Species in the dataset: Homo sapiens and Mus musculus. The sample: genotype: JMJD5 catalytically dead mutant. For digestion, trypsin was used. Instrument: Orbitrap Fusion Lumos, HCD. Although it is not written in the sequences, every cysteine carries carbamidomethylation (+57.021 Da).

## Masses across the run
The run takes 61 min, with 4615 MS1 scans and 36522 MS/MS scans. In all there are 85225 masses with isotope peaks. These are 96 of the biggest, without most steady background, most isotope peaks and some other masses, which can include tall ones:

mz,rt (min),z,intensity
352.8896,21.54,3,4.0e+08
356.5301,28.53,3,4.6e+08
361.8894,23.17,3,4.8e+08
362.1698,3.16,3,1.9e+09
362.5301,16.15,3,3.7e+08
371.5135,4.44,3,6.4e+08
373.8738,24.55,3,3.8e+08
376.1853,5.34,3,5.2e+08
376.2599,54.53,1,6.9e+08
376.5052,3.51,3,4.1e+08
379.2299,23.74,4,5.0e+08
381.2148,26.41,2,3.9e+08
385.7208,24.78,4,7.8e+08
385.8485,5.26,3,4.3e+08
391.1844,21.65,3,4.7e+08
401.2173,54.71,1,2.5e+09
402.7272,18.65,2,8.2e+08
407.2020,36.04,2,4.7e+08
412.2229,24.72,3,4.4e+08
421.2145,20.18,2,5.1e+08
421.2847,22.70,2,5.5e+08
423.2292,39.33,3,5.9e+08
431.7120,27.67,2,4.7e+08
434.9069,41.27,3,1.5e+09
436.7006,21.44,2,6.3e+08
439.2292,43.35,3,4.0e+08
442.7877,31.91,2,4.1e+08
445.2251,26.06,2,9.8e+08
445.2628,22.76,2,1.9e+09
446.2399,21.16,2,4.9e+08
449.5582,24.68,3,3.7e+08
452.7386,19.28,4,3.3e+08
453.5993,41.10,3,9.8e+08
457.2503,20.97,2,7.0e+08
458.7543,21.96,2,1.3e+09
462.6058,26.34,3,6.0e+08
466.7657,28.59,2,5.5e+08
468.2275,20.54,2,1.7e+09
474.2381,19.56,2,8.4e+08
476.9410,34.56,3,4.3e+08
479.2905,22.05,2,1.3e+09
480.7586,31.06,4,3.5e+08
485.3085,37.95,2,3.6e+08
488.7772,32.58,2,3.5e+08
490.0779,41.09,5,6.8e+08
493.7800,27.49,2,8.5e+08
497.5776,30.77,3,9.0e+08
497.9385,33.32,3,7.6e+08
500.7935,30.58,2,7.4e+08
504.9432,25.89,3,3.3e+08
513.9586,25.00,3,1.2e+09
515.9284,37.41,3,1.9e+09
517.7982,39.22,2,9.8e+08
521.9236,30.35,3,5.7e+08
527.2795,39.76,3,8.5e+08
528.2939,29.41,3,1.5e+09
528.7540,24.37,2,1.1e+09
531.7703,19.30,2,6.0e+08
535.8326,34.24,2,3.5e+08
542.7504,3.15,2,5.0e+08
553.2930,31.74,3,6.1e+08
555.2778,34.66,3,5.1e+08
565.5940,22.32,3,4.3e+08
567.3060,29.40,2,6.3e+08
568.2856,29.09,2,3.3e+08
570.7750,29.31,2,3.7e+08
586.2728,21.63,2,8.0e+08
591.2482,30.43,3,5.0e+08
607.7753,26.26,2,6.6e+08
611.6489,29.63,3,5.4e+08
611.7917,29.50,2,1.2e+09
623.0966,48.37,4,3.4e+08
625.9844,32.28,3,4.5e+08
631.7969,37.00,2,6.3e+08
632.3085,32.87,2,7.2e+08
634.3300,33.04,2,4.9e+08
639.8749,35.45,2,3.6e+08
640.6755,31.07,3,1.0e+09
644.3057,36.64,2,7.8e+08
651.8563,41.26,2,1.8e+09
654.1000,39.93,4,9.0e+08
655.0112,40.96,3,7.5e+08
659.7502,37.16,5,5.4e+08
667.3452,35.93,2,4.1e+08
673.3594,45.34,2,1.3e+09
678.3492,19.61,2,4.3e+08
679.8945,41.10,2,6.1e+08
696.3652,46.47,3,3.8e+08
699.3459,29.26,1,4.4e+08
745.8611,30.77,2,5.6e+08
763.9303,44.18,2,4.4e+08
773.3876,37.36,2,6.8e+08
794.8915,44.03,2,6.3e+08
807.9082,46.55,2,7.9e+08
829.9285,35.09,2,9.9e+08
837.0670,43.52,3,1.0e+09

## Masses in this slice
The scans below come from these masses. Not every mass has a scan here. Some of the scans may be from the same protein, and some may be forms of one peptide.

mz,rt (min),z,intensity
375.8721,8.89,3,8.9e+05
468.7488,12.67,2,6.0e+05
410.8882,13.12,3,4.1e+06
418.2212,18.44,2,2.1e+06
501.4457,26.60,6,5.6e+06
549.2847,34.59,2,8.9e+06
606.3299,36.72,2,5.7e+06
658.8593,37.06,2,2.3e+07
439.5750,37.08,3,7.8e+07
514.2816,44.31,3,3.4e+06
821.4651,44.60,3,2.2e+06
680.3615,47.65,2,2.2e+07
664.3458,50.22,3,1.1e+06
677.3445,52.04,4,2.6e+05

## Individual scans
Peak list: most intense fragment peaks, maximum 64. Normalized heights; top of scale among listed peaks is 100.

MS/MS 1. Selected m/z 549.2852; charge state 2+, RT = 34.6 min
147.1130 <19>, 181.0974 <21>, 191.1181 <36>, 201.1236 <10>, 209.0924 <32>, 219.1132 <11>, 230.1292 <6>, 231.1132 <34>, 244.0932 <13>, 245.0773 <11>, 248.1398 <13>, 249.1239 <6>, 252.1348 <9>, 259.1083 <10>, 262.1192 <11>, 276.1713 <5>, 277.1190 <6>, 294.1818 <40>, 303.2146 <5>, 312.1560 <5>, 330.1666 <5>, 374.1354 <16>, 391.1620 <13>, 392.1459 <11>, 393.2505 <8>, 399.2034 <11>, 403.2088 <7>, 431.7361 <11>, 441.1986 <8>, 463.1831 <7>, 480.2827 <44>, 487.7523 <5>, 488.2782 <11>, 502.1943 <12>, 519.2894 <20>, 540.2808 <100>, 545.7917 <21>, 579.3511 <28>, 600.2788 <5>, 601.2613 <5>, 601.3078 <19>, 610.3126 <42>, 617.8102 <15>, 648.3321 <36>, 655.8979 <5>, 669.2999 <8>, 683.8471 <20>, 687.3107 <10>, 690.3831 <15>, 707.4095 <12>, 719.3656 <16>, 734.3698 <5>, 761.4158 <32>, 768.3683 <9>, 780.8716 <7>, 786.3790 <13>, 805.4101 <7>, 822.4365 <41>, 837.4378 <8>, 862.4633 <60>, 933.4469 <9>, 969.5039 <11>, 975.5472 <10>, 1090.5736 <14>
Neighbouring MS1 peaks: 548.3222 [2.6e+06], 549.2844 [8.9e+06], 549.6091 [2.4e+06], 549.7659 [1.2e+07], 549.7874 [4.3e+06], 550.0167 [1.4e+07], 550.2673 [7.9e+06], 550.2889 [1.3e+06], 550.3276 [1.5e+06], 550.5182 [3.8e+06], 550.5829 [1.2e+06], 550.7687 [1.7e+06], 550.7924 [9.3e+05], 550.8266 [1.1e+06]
Assigned peaks:
- prec-H2O^2, 540.2808
- y4, 480.2827
- y7, 822.4365
- y2, 294.1818
- y5, 579.3511
- y1, 147.1130
- b3-NH3, 374.1354
- y6-NH3, 690.3831
- a2, 248.1398
- int DQ, 244.0932
- b3, 391.1620
- b7-H2O, 786.3790
- b4-NH3, 502.1943
- y6, 707.4095
- y8, 969.5039
- b2-NH3, 259.1083
- b6-H2O, 687.3107
- b8-H2O, 933.4469
- y3, 393.2505
- y7-NH3^2, 403.2088
- y7-NH3, 805.4101
- b5-NH3, 601.2613
- b5-H2O, 600.2788
- y2-H2O, 276.1713
Top candidate: QFDQVSVFK
ID confidence: 0.99
Source protein: Zinc finger MYM-type protein 4 (ZMYM4, Q5VZL5)

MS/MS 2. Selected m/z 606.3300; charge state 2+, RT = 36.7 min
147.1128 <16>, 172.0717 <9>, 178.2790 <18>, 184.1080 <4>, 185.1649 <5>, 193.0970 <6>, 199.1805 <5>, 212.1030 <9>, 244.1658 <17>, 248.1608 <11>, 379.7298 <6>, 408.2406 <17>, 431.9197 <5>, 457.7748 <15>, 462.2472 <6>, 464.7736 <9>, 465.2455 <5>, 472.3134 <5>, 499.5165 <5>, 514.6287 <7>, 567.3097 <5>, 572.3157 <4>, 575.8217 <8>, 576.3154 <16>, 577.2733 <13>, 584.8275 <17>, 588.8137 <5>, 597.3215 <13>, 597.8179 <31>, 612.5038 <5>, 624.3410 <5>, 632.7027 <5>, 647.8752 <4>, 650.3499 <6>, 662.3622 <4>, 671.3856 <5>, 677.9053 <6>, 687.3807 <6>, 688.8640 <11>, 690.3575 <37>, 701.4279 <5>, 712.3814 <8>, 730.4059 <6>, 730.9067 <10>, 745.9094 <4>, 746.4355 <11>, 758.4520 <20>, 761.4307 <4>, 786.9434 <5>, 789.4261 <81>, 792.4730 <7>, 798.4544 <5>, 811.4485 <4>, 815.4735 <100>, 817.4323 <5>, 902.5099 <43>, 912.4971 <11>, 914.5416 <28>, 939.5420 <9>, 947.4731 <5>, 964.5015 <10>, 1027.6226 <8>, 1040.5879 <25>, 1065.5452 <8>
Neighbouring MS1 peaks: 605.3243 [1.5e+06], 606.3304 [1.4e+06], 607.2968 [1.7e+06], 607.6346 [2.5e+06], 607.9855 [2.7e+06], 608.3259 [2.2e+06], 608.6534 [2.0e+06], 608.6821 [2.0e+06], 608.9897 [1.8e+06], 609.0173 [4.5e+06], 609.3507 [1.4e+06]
Assigned peaks:
- prec-NH3^2, 597.8179
- y8, 1040.5879
- y1, 147.1128
- prec-H2O^2, 597.3215
- y2, 248.1608
- b7, 964.5015
- y7, 939.5420
- b1, 172.0717
- b8, 1065.5452
- y6, 792.4730
- b7-NH3, 947.4731
- b6, 817.4323
Top candidate: [Carbamyl]-QTFQRIFTK
ID confidence: 0.85
Source protein: Protein transport protein Sec23B (SEC23B, Q15437)

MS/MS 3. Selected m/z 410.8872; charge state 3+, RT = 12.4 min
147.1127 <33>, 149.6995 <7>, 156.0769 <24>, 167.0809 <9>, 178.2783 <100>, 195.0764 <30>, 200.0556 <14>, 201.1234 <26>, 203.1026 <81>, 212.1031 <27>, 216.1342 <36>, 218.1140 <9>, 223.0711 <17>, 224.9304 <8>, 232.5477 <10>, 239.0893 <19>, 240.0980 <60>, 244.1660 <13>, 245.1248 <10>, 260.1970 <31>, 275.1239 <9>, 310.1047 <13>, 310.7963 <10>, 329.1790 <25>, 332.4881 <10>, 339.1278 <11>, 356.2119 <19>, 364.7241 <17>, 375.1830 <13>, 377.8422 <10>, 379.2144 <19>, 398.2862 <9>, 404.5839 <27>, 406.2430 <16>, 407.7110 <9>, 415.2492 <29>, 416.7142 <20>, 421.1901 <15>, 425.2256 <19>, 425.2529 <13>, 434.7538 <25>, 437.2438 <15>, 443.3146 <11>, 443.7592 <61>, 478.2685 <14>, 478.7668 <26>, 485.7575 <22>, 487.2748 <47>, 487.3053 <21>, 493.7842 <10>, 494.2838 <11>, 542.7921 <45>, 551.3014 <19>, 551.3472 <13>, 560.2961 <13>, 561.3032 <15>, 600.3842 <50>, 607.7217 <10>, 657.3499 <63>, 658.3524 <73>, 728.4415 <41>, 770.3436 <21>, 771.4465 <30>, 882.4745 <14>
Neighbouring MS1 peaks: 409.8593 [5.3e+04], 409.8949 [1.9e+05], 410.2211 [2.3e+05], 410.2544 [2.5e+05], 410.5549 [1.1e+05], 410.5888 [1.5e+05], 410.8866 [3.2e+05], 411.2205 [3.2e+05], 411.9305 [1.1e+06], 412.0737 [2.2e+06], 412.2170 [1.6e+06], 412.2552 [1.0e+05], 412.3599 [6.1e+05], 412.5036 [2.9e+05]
Assigned peaks:
- y2, 203.1026
- y8^2, 443.7592
- b2-H2O, 240.0980
- y5, 600.3842
- y9^2, 487.2748
- y10-NH3^2, 542.7921
- y6, 728.4415
- y7^2, 415.2492
- y9-NH3^2, 478.7668
- y8-H2O^2, 434.7538
- y6-NH3^2, 356.2119
- y10^2, 551.3014
- y6^2, 364.7241
- y7-H2O^2, 406.2430
- y9-H2O^2, 478.2685
- int IRK, 398.2862
Top candidate: EQSGTQIRKPS
ID confidence: 0.99
Source protein: Nuclease EXOG, mitochondrial (EXOG, Q9Y2C4)

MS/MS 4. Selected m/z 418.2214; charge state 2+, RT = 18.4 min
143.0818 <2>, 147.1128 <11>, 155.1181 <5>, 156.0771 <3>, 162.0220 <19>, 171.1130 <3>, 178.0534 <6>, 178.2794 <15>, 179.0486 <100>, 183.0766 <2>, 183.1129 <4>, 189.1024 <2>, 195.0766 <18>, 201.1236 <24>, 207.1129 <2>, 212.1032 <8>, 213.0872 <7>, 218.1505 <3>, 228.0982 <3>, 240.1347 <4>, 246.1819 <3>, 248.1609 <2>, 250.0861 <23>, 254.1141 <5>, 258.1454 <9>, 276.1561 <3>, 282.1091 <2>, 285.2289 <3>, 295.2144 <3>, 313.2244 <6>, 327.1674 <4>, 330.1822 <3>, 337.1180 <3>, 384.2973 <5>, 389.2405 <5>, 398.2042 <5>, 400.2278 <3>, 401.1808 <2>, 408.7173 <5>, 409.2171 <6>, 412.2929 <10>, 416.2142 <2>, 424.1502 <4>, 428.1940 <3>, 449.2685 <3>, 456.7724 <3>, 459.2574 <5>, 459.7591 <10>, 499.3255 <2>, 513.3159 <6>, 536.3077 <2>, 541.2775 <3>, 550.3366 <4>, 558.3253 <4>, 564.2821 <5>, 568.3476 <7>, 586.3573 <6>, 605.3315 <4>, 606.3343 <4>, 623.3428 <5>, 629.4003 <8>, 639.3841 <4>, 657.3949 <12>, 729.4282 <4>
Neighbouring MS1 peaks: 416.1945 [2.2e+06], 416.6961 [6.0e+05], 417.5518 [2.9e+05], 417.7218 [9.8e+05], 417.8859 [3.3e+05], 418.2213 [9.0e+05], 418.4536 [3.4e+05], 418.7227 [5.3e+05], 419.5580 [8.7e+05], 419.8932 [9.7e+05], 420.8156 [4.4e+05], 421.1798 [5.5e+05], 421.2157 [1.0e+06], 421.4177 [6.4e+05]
Assigned peaks:
- y1, 179.0486
- y2, 250.0861
- b7, 657.3949
- b4, 412.2929
- int AVS, 258.1454
- a7, 629.4003
- b6-H2O, 568.3476
- b3, 313.2244
- b6, 586.3573
- prec-H2O^2, 409.2171
- a4, 384.2973
- int AVS-H2O, 240.1347
- b7-H2O, 639.3841
- y4, 424.1502
- b3-H2O, 295.2144
- y3, 337.1180
- a3, 285.2289
- int AV, 171.1130
- b5, 499.3255
Top candidate: KLAVSSAC
ID confidence: 0.99
Source protein: Protein transport protein Sec23B (SEC23B, Q15437)

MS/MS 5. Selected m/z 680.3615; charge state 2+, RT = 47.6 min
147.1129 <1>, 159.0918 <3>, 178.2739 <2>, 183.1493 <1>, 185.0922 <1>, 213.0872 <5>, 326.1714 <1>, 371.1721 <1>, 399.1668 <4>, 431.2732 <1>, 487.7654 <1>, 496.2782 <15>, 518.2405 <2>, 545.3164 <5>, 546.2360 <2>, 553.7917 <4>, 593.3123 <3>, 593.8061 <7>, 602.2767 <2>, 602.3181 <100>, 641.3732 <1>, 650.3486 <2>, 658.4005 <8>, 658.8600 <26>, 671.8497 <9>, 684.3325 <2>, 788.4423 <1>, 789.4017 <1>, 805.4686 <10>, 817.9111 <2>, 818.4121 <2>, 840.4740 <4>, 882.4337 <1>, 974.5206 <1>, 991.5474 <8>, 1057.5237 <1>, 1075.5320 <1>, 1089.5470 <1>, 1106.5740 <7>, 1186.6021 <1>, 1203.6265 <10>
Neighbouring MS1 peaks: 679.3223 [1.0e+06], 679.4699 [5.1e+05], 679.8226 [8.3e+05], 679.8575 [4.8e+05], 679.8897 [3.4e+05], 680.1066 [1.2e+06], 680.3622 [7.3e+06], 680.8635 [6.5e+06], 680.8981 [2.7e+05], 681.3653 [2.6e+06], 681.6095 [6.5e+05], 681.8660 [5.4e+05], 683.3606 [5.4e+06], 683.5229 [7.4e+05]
Assigned peaks:
- y9^2, 602.3181
- y7^2, 496.2782
- y6, 805.4686
- y9, 1203.6265
- prec-NH3^2, 671.8497
- y7, 991.5474
- y5, 658.4005
- y8, 1106.5740
- y9-NH3^2, 593.8061
- y4, 545.3164
- int PD, 213.0872
- int PDW, 399.1668
- y8^2, 553.7917
- imm W, 159.0918
- y9-H2O^2, 593.3123
- int PDWF, 546.2360
- y3, 431.2732
- int PD-CO, 185.0922
- y6-NH3, 788.4423
- y7-NH3, 974.5206
- y1, 147.1129
- y7-NH3^2, 487.7654
- y9-NH3, 1186.6021
- y5-NH3, 641.3732
- y8-NH3, 1089.5470
Top candidate: [Carbamyl]-IPDWFLNRQK
ID confidence: 0.90
Source protein: Small ribosomal subunit protein uS13 (RPS18, P62269)

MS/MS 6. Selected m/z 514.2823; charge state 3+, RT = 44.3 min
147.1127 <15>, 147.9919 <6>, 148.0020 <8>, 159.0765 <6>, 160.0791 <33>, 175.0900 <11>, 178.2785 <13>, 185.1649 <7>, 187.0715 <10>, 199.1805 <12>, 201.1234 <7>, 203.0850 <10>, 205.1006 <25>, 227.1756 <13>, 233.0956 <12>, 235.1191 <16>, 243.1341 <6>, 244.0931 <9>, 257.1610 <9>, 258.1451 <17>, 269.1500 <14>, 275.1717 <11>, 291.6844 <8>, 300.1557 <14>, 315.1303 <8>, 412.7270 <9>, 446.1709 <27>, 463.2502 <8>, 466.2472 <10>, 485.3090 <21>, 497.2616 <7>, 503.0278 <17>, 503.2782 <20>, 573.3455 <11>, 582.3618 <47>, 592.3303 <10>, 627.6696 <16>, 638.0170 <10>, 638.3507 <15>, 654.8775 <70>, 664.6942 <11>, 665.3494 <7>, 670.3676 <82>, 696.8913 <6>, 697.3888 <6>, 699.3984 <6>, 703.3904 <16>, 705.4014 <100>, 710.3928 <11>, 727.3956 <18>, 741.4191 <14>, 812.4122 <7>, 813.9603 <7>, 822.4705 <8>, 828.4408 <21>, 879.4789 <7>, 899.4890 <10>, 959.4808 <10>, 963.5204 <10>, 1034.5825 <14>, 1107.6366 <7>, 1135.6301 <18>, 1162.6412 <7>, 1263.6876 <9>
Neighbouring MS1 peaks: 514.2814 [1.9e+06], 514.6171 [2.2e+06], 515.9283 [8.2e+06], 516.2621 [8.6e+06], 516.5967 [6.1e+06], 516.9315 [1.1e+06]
Assigned peaks:
- y11^2, 705.4014
- y10^2, 654.8775
- y5, 582.3618
- a2, 205.1006
- y4, 485.3090
- y2-NH3, 258.1451
- y1, 147.1127
- b2, 233.0956
- y9^2, 573.3455
- y2, 275.1717
- b7, 959.4808
- y2-H2O, 257.1610
- y5^2, 291.6844
- b5, 665.3494
- b6, 812.4122
- y11-NH3^2+i, 697.3888
- y11-NH3^2, 696.8913
Top candidate: MTYLRFFPPLQK
ID confidence: 0.99
Source protein: Zinc finger MYM-type protein 4 (ZMYM4, Q5VZL5)

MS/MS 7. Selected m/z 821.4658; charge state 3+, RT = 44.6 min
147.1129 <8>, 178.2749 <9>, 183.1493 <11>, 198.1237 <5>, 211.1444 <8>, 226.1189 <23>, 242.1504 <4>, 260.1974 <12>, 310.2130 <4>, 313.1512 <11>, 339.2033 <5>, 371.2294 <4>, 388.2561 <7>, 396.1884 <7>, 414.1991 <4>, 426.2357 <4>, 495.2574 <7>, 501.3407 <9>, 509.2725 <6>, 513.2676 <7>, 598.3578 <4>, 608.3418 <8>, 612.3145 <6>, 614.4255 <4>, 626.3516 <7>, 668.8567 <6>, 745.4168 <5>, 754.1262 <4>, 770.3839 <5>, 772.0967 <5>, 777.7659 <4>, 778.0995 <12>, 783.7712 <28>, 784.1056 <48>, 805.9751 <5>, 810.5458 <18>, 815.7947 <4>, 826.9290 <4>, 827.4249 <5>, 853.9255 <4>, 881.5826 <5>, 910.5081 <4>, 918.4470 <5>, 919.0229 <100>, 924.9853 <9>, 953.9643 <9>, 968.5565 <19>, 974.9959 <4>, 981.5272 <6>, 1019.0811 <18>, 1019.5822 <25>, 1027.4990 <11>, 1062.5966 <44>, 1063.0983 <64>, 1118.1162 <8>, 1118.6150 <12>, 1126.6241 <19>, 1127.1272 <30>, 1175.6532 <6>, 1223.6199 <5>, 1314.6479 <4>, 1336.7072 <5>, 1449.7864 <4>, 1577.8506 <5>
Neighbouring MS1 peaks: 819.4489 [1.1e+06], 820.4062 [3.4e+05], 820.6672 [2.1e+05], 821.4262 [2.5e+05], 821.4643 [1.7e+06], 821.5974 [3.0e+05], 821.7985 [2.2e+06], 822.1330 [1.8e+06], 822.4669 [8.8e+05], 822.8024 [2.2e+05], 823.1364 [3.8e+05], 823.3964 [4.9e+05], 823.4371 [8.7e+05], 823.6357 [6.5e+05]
Assigned peaks:
- y16^2, 919.0229
- y19^2+i, 1063.0983
- y21^3+i, 784.1056
- y19^2, 1062.5966
- y20^2+i, 1127.1272
- y21^3, 783.7712
- y18^2+i, 1019.5822
- int PQ, 226.1189
- y17^2, 968.5565
- y20^2, 1126.6241
- y7, 810.5458
- y18^2, 1019.0811
- y20-NH3^2+i, 1118.6150
- y2, 260.1974
- int PQS, 313.1512
- a2, 183.1493
- y4, 501.3407
- b17^2, 924.9853
- b2, 211.1444
- b6-H2O, 608.3418
- y1, 147.1129
- y20-NH3^2, 1118.1162
- int PQSTV, 513.2676
- y3, 388.2561
- b6, 626.3516
- b5-H2O, 509.2725
- b18^2, 981.5272
- y14^2, 805.9751
- b3, 339.2033
- y8, 881.5826
- int PQ-CO, 198.1237
- b15^2+i, 827.4249
- b4, 426.2357
- int PVI, 310.2130
- y16-NH3^2, 910.5081
- int PQST, 414.1991
- int LQ, 242.1504
- prec-NH3^3, 815.7947
- y5, 614.4255
- a6, 598.3578
- y3-NH3, 371.2294
- b15^2, 826.9290
Top candidate: LPQSTVPEMQRSNLAPVILQLK
ID confidence: 0.99
Source protein: Probable ATP-dependent RNA helicase DHX35 (DHX35, Q9H5Z1)

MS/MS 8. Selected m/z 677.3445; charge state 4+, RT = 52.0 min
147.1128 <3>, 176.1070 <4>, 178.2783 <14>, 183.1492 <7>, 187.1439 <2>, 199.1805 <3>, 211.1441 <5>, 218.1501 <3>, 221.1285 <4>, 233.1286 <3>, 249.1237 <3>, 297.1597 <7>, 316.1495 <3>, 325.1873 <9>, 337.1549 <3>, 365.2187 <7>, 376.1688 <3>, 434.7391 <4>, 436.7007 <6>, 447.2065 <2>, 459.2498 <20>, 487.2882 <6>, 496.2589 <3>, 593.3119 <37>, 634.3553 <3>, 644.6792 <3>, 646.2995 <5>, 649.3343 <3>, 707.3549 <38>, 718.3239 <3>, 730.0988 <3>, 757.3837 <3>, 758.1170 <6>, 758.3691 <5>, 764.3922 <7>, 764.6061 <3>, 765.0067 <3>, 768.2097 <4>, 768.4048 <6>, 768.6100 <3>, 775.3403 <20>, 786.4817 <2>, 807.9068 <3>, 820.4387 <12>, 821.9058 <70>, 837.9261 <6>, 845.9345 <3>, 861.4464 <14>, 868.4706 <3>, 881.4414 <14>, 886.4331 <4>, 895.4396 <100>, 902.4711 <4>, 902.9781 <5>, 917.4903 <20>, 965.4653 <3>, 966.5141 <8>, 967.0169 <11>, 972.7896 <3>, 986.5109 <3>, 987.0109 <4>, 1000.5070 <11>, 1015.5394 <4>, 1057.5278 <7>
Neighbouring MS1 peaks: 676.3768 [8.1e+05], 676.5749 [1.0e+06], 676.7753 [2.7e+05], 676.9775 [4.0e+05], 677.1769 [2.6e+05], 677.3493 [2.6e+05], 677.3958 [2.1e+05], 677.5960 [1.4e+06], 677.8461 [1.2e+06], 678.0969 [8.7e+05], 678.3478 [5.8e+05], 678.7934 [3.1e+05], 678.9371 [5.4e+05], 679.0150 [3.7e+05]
Assigned peaks:
- b15^2, 895.4396
- b14^2, 821.9058
- y6, 707.3549
- y5, 593.3119
- y8^2, 459.2498
- b6, 775.3403
- y8, 917.4903
- y15^2, 861.4464
- y7, 820.4387
- b17^2, 1000.5070
- y17^2+i, 967.0169
- int PLN, 325.1873
- y17^2, 966.5141
- int PL-CO, 183.1492
- y5^2, 297.1597
- y3, 365.2187
- b18^2, 1057.5278
- b7^2, 436.7007
- int PL, 211.1441
- b5, 646.2995
- b15-H2O^2, 886.4331
- y2, 218.1501
- int PMF, 376.1688
- y1, 147.1128
- y17^3, 644.6792
- b13^2, 757.3837
- y4, 496.2589
- int PMFA, 447.2065
Top candidate: DCRLTEPLGMRIAEFPLNPMFAK
ID confidence: 0.99
Source protein: Probable ATP-dependent RNA helicase DHX35 (DHX35, Q9H5Z1)

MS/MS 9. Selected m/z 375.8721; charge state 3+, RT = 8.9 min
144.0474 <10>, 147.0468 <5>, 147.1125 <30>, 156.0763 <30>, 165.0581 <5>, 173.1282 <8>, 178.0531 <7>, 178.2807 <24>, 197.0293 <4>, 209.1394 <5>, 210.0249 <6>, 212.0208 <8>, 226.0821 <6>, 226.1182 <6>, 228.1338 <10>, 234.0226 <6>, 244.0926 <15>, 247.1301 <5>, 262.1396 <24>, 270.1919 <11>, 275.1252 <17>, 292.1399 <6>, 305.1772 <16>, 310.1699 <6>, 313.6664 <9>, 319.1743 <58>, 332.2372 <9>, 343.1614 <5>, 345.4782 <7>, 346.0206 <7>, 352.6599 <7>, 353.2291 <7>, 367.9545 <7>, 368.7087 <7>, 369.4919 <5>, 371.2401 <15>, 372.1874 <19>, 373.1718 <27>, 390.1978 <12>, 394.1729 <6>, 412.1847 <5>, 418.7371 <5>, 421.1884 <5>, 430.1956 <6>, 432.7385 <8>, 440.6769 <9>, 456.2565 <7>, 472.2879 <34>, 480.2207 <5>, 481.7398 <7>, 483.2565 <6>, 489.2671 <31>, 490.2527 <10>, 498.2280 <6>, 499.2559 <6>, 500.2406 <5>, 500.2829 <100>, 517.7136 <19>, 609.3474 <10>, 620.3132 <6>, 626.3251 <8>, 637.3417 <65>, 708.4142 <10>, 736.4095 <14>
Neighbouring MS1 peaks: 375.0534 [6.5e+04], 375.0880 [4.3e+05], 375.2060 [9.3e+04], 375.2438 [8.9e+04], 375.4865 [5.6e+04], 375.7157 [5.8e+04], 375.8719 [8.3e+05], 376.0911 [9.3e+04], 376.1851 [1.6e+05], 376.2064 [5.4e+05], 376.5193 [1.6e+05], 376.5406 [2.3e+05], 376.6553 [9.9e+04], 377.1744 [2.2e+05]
Assigned peaks:
- b4, 500.2829
- b5, 637.3417
- b5^2, 319.1743
- a4, 472.2879
- y4, 489.2671
- y1, 147.1125
- y3-NH3, 373.1718
- y2, 262.1396
- y3-H2O, 372.1874
- b3, 371.2401
- int QD, 244.0926
- b6, 736.4095
- y3, 390.1978
- b2, 270.1919
- b8^2, 490.2527
- a5, 609.3474
- a6, 708.4142
- int VQ, 228.1338
- y5^2, 313.6664
- b7^2, 432.7385
- y5, 626.3251
- b8-NH3^2, 481.7398
- b3-H2O, 353.2291
- b6^2, 368.7087
- b4-NH3, 483.2565
- b5-H2O^2, 310.1699
- b5-NH3, 620.3132
- int HVQD, 480.2207
- int VQD, 343.1614
Top candidate: RLTEHVQDK
ID confidence: 0.99
Source protein: Glycerol-3-phosphate acyltransferase 4 (GPAT4, Q86UL3)

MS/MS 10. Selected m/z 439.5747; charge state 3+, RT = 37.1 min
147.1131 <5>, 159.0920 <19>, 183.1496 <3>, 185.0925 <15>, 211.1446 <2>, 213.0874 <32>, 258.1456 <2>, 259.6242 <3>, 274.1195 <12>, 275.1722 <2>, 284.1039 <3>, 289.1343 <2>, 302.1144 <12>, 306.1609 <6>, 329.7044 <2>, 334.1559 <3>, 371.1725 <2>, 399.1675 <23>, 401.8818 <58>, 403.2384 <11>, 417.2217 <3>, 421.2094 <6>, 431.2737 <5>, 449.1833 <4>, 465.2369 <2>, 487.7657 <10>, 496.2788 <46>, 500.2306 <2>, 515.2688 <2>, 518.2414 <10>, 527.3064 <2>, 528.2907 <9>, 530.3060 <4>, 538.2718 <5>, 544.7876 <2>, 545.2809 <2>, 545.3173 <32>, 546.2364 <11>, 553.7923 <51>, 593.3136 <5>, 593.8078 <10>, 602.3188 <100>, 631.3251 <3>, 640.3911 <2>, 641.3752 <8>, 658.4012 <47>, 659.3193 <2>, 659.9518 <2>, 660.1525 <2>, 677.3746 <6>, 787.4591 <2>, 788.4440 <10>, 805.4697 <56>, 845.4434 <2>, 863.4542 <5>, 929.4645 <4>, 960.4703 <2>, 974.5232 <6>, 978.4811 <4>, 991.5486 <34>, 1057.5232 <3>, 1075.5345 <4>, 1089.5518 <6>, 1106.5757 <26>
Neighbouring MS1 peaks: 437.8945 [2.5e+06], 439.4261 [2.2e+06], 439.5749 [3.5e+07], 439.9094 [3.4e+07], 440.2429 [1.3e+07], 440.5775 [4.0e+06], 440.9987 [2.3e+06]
Relative to scan 5, the neutral mass is about 43.01 Da lighter. Shared peaks include scan 5's y4, y5, y6, y7, y7^2, y8, y8^2 and y9^2.
Assigned peaks:
- y9^2, 602.3188
- y9^3, 401.8818
- y6, 805.4697
- y8^2, 553.7923
- y5, 658.4012
- y7^2, 496.2788
- y7, 991.5486
- y4, 545.3173
- int PD, 213.0874
- y8, 1106.5757
- int PDW, 399.1675
- imm W, 159.0920
- int PD-CO, 185.0925
- int DW, 302.1144
- int DW-CO, 274.1195
- int PDWF, 546.2364
- y6^2, 403.2384
- y6-NH3, 788.4440
- y7-NH3^2, 487.7657
- y9-NH3^2, 593.8078
- y4-NH3, 528.2907
- y5-NH3, 641.3752
- y7-NH3, 974.5232
- y8-NH3, 1089.5518
- int WF-CO, 306.1609
- y3, 431.2737
- y9-H2O^2, 593.3136
- y1, 147.1131
- int DWF, 449.1833
- a5, 631.3251
- a2, 183.1496
- int WF, 334.1559
- y2-NH3, 258.1456
- b2, 211.1446
- y8-H2O^2, 544.7876
- y4-H2O, 527.3064
- y5^2, 329.7044
- y8-NH3^2, 545.2809
- b5, 659.3193
- y2, 275.1722
Top candidate: IPDWFLNRQK
ID confidence: 0.99
Source protein: Small ribosomal subunit protein uS13 (RPS18, P62269)

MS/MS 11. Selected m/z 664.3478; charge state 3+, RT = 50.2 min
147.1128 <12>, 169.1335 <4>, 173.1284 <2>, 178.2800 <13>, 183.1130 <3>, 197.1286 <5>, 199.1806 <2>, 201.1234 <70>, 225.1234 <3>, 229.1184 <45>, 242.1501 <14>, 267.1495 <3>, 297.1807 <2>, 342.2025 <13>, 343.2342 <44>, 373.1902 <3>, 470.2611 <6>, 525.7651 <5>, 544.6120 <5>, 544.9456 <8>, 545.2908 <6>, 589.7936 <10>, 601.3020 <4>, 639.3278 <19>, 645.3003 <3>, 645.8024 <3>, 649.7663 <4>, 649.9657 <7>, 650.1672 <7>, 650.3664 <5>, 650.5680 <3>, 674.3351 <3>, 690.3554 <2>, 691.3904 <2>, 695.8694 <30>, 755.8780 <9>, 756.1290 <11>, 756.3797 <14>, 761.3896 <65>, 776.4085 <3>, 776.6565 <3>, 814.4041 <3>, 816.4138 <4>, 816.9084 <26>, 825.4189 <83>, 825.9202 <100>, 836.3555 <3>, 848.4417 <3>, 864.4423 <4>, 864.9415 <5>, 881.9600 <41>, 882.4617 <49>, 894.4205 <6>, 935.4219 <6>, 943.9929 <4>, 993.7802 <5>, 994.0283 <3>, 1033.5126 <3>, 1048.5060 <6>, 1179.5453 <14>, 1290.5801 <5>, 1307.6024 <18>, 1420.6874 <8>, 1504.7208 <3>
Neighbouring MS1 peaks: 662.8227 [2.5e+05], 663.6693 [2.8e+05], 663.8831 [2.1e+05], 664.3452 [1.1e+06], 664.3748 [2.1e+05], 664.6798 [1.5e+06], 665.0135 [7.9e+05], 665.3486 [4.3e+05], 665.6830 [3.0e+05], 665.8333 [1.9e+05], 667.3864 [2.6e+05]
Assigned peaks:
- y14^2+i, 825.9202
- y14^2, 825.4189
- a2, 201.1234
- y13^2, 761.3896
- y15^2+i, 882.4617
- b2, 229.1184
- y3, 343.2342
- y15^2, 881.9600
- y12^2, 695.8694
- y14-NH3^2, 816.9084
- y11^2, 639.3278
- int IQ, 242.1501
- b3, 342.2025
- y1, 147.1128
- y10^2, 589.7936
- y5, 545.2908
- y8, 894.4205
- b4, 470.2611
- int PV, 197.1286
- y9^2, 525.7651
- y14-H2O^2, 816.4138
- b5, 601.3020
- int PV-CO, 169.1335
- int IQM, 373.1902
- y6, 674.3351
Top candidate: DLIQMLVQRGYESDPVK
ID confidence: 0.99
Source protein: DNA topoisomerase 2-beta (TOP2B, Q02880)

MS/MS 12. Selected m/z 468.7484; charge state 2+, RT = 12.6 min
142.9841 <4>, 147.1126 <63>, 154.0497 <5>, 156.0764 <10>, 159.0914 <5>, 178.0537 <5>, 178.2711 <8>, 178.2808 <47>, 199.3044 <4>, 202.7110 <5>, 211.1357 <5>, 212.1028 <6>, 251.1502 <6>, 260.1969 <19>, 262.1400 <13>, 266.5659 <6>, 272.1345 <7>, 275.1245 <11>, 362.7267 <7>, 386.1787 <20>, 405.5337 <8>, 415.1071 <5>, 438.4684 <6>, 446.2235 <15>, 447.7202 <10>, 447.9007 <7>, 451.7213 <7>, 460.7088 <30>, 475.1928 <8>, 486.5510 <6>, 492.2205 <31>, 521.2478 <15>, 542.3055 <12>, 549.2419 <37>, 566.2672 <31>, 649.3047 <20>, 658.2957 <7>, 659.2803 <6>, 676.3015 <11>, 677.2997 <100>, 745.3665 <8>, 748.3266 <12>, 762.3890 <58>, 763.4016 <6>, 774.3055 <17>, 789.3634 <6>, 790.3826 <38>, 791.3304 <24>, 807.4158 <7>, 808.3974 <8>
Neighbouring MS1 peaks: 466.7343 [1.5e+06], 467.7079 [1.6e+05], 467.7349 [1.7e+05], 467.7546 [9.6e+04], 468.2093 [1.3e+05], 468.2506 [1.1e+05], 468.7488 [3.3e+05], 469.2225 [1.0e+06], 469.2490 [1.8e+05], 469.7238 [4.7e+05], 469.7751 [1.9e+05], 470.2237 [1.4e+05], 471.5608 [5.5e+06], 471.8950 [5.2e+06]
Assigned peaks:
- b5, 677.2997
- y1, 147.1126
- a6, 762.3890
- b6, 790.3826
- b4, 549.2419
- b3, 386.1787
- a5, 649.3047
- y2, 260.1969
- a4, 521.2478
- b4^2, 275.1245
- b2, 272.1345
Top candidate: RDNYQIK
ID confidence: 0.95
Source protein: Protocadherin Fat 1 (FAT1, Q14517)

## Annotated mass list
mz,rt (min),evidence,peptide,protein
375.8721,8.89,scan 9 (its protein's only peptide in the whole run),RLTEHVQDK,GPAT4 (rests on one peptide)
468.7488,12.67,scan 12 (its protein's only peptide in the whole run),RDNYQIK,FAT1 (rests on one peptide)
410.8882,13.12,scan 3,EQSGTQIRKPS,EXOG
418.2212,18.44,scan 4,KLAVSSAC,SEC23B
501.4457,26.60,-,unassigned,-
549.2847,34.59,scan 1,QFDQVSVFK,ZMYM4
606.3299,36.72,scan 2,[Carbamyl]-QTFQRIFTK,SEC23B
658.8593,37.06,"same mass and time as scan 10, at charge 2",IPDWFLNRQK,RPS18
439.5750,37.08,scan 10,IPDWFLNRQK,RPS18
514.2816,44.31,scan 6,MTYLRFFPPLQK,ZMYM4
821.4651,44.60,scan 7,LPQSTVPEMQRSNLAPVILQLK,DHX35
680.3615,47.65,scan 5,[Carbamyl]-IPDWFLNRQK,RPS18
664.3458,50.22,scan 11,DLIQMLVQRGYESDPVK,TOP2B
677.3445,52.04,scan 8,DCRLTEPLGMRIAEFPLNPMFAK,DHX35

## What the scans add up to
- Scans 1 and 6: 2 peptides of Zinc finger MYM-type protein 4 (ZMYM4, Q5VZL5). These scans cover residues 141-149 and 1420-1431 of its 1548 residues.
- Scans 2 and 4: 2 peptides of Protein transport protein Sec23B (SEC23B, Q15437). These scans cover residues 386-394 and 760-767 of its 767 residues.
- Scans 7 and 8: 2 peptides of Probable ATP-dependent RNA helicase DHX35 (DHX35, Q9H5Z1). These scans cover residues 414-435 and 472-494 of its 703 residues.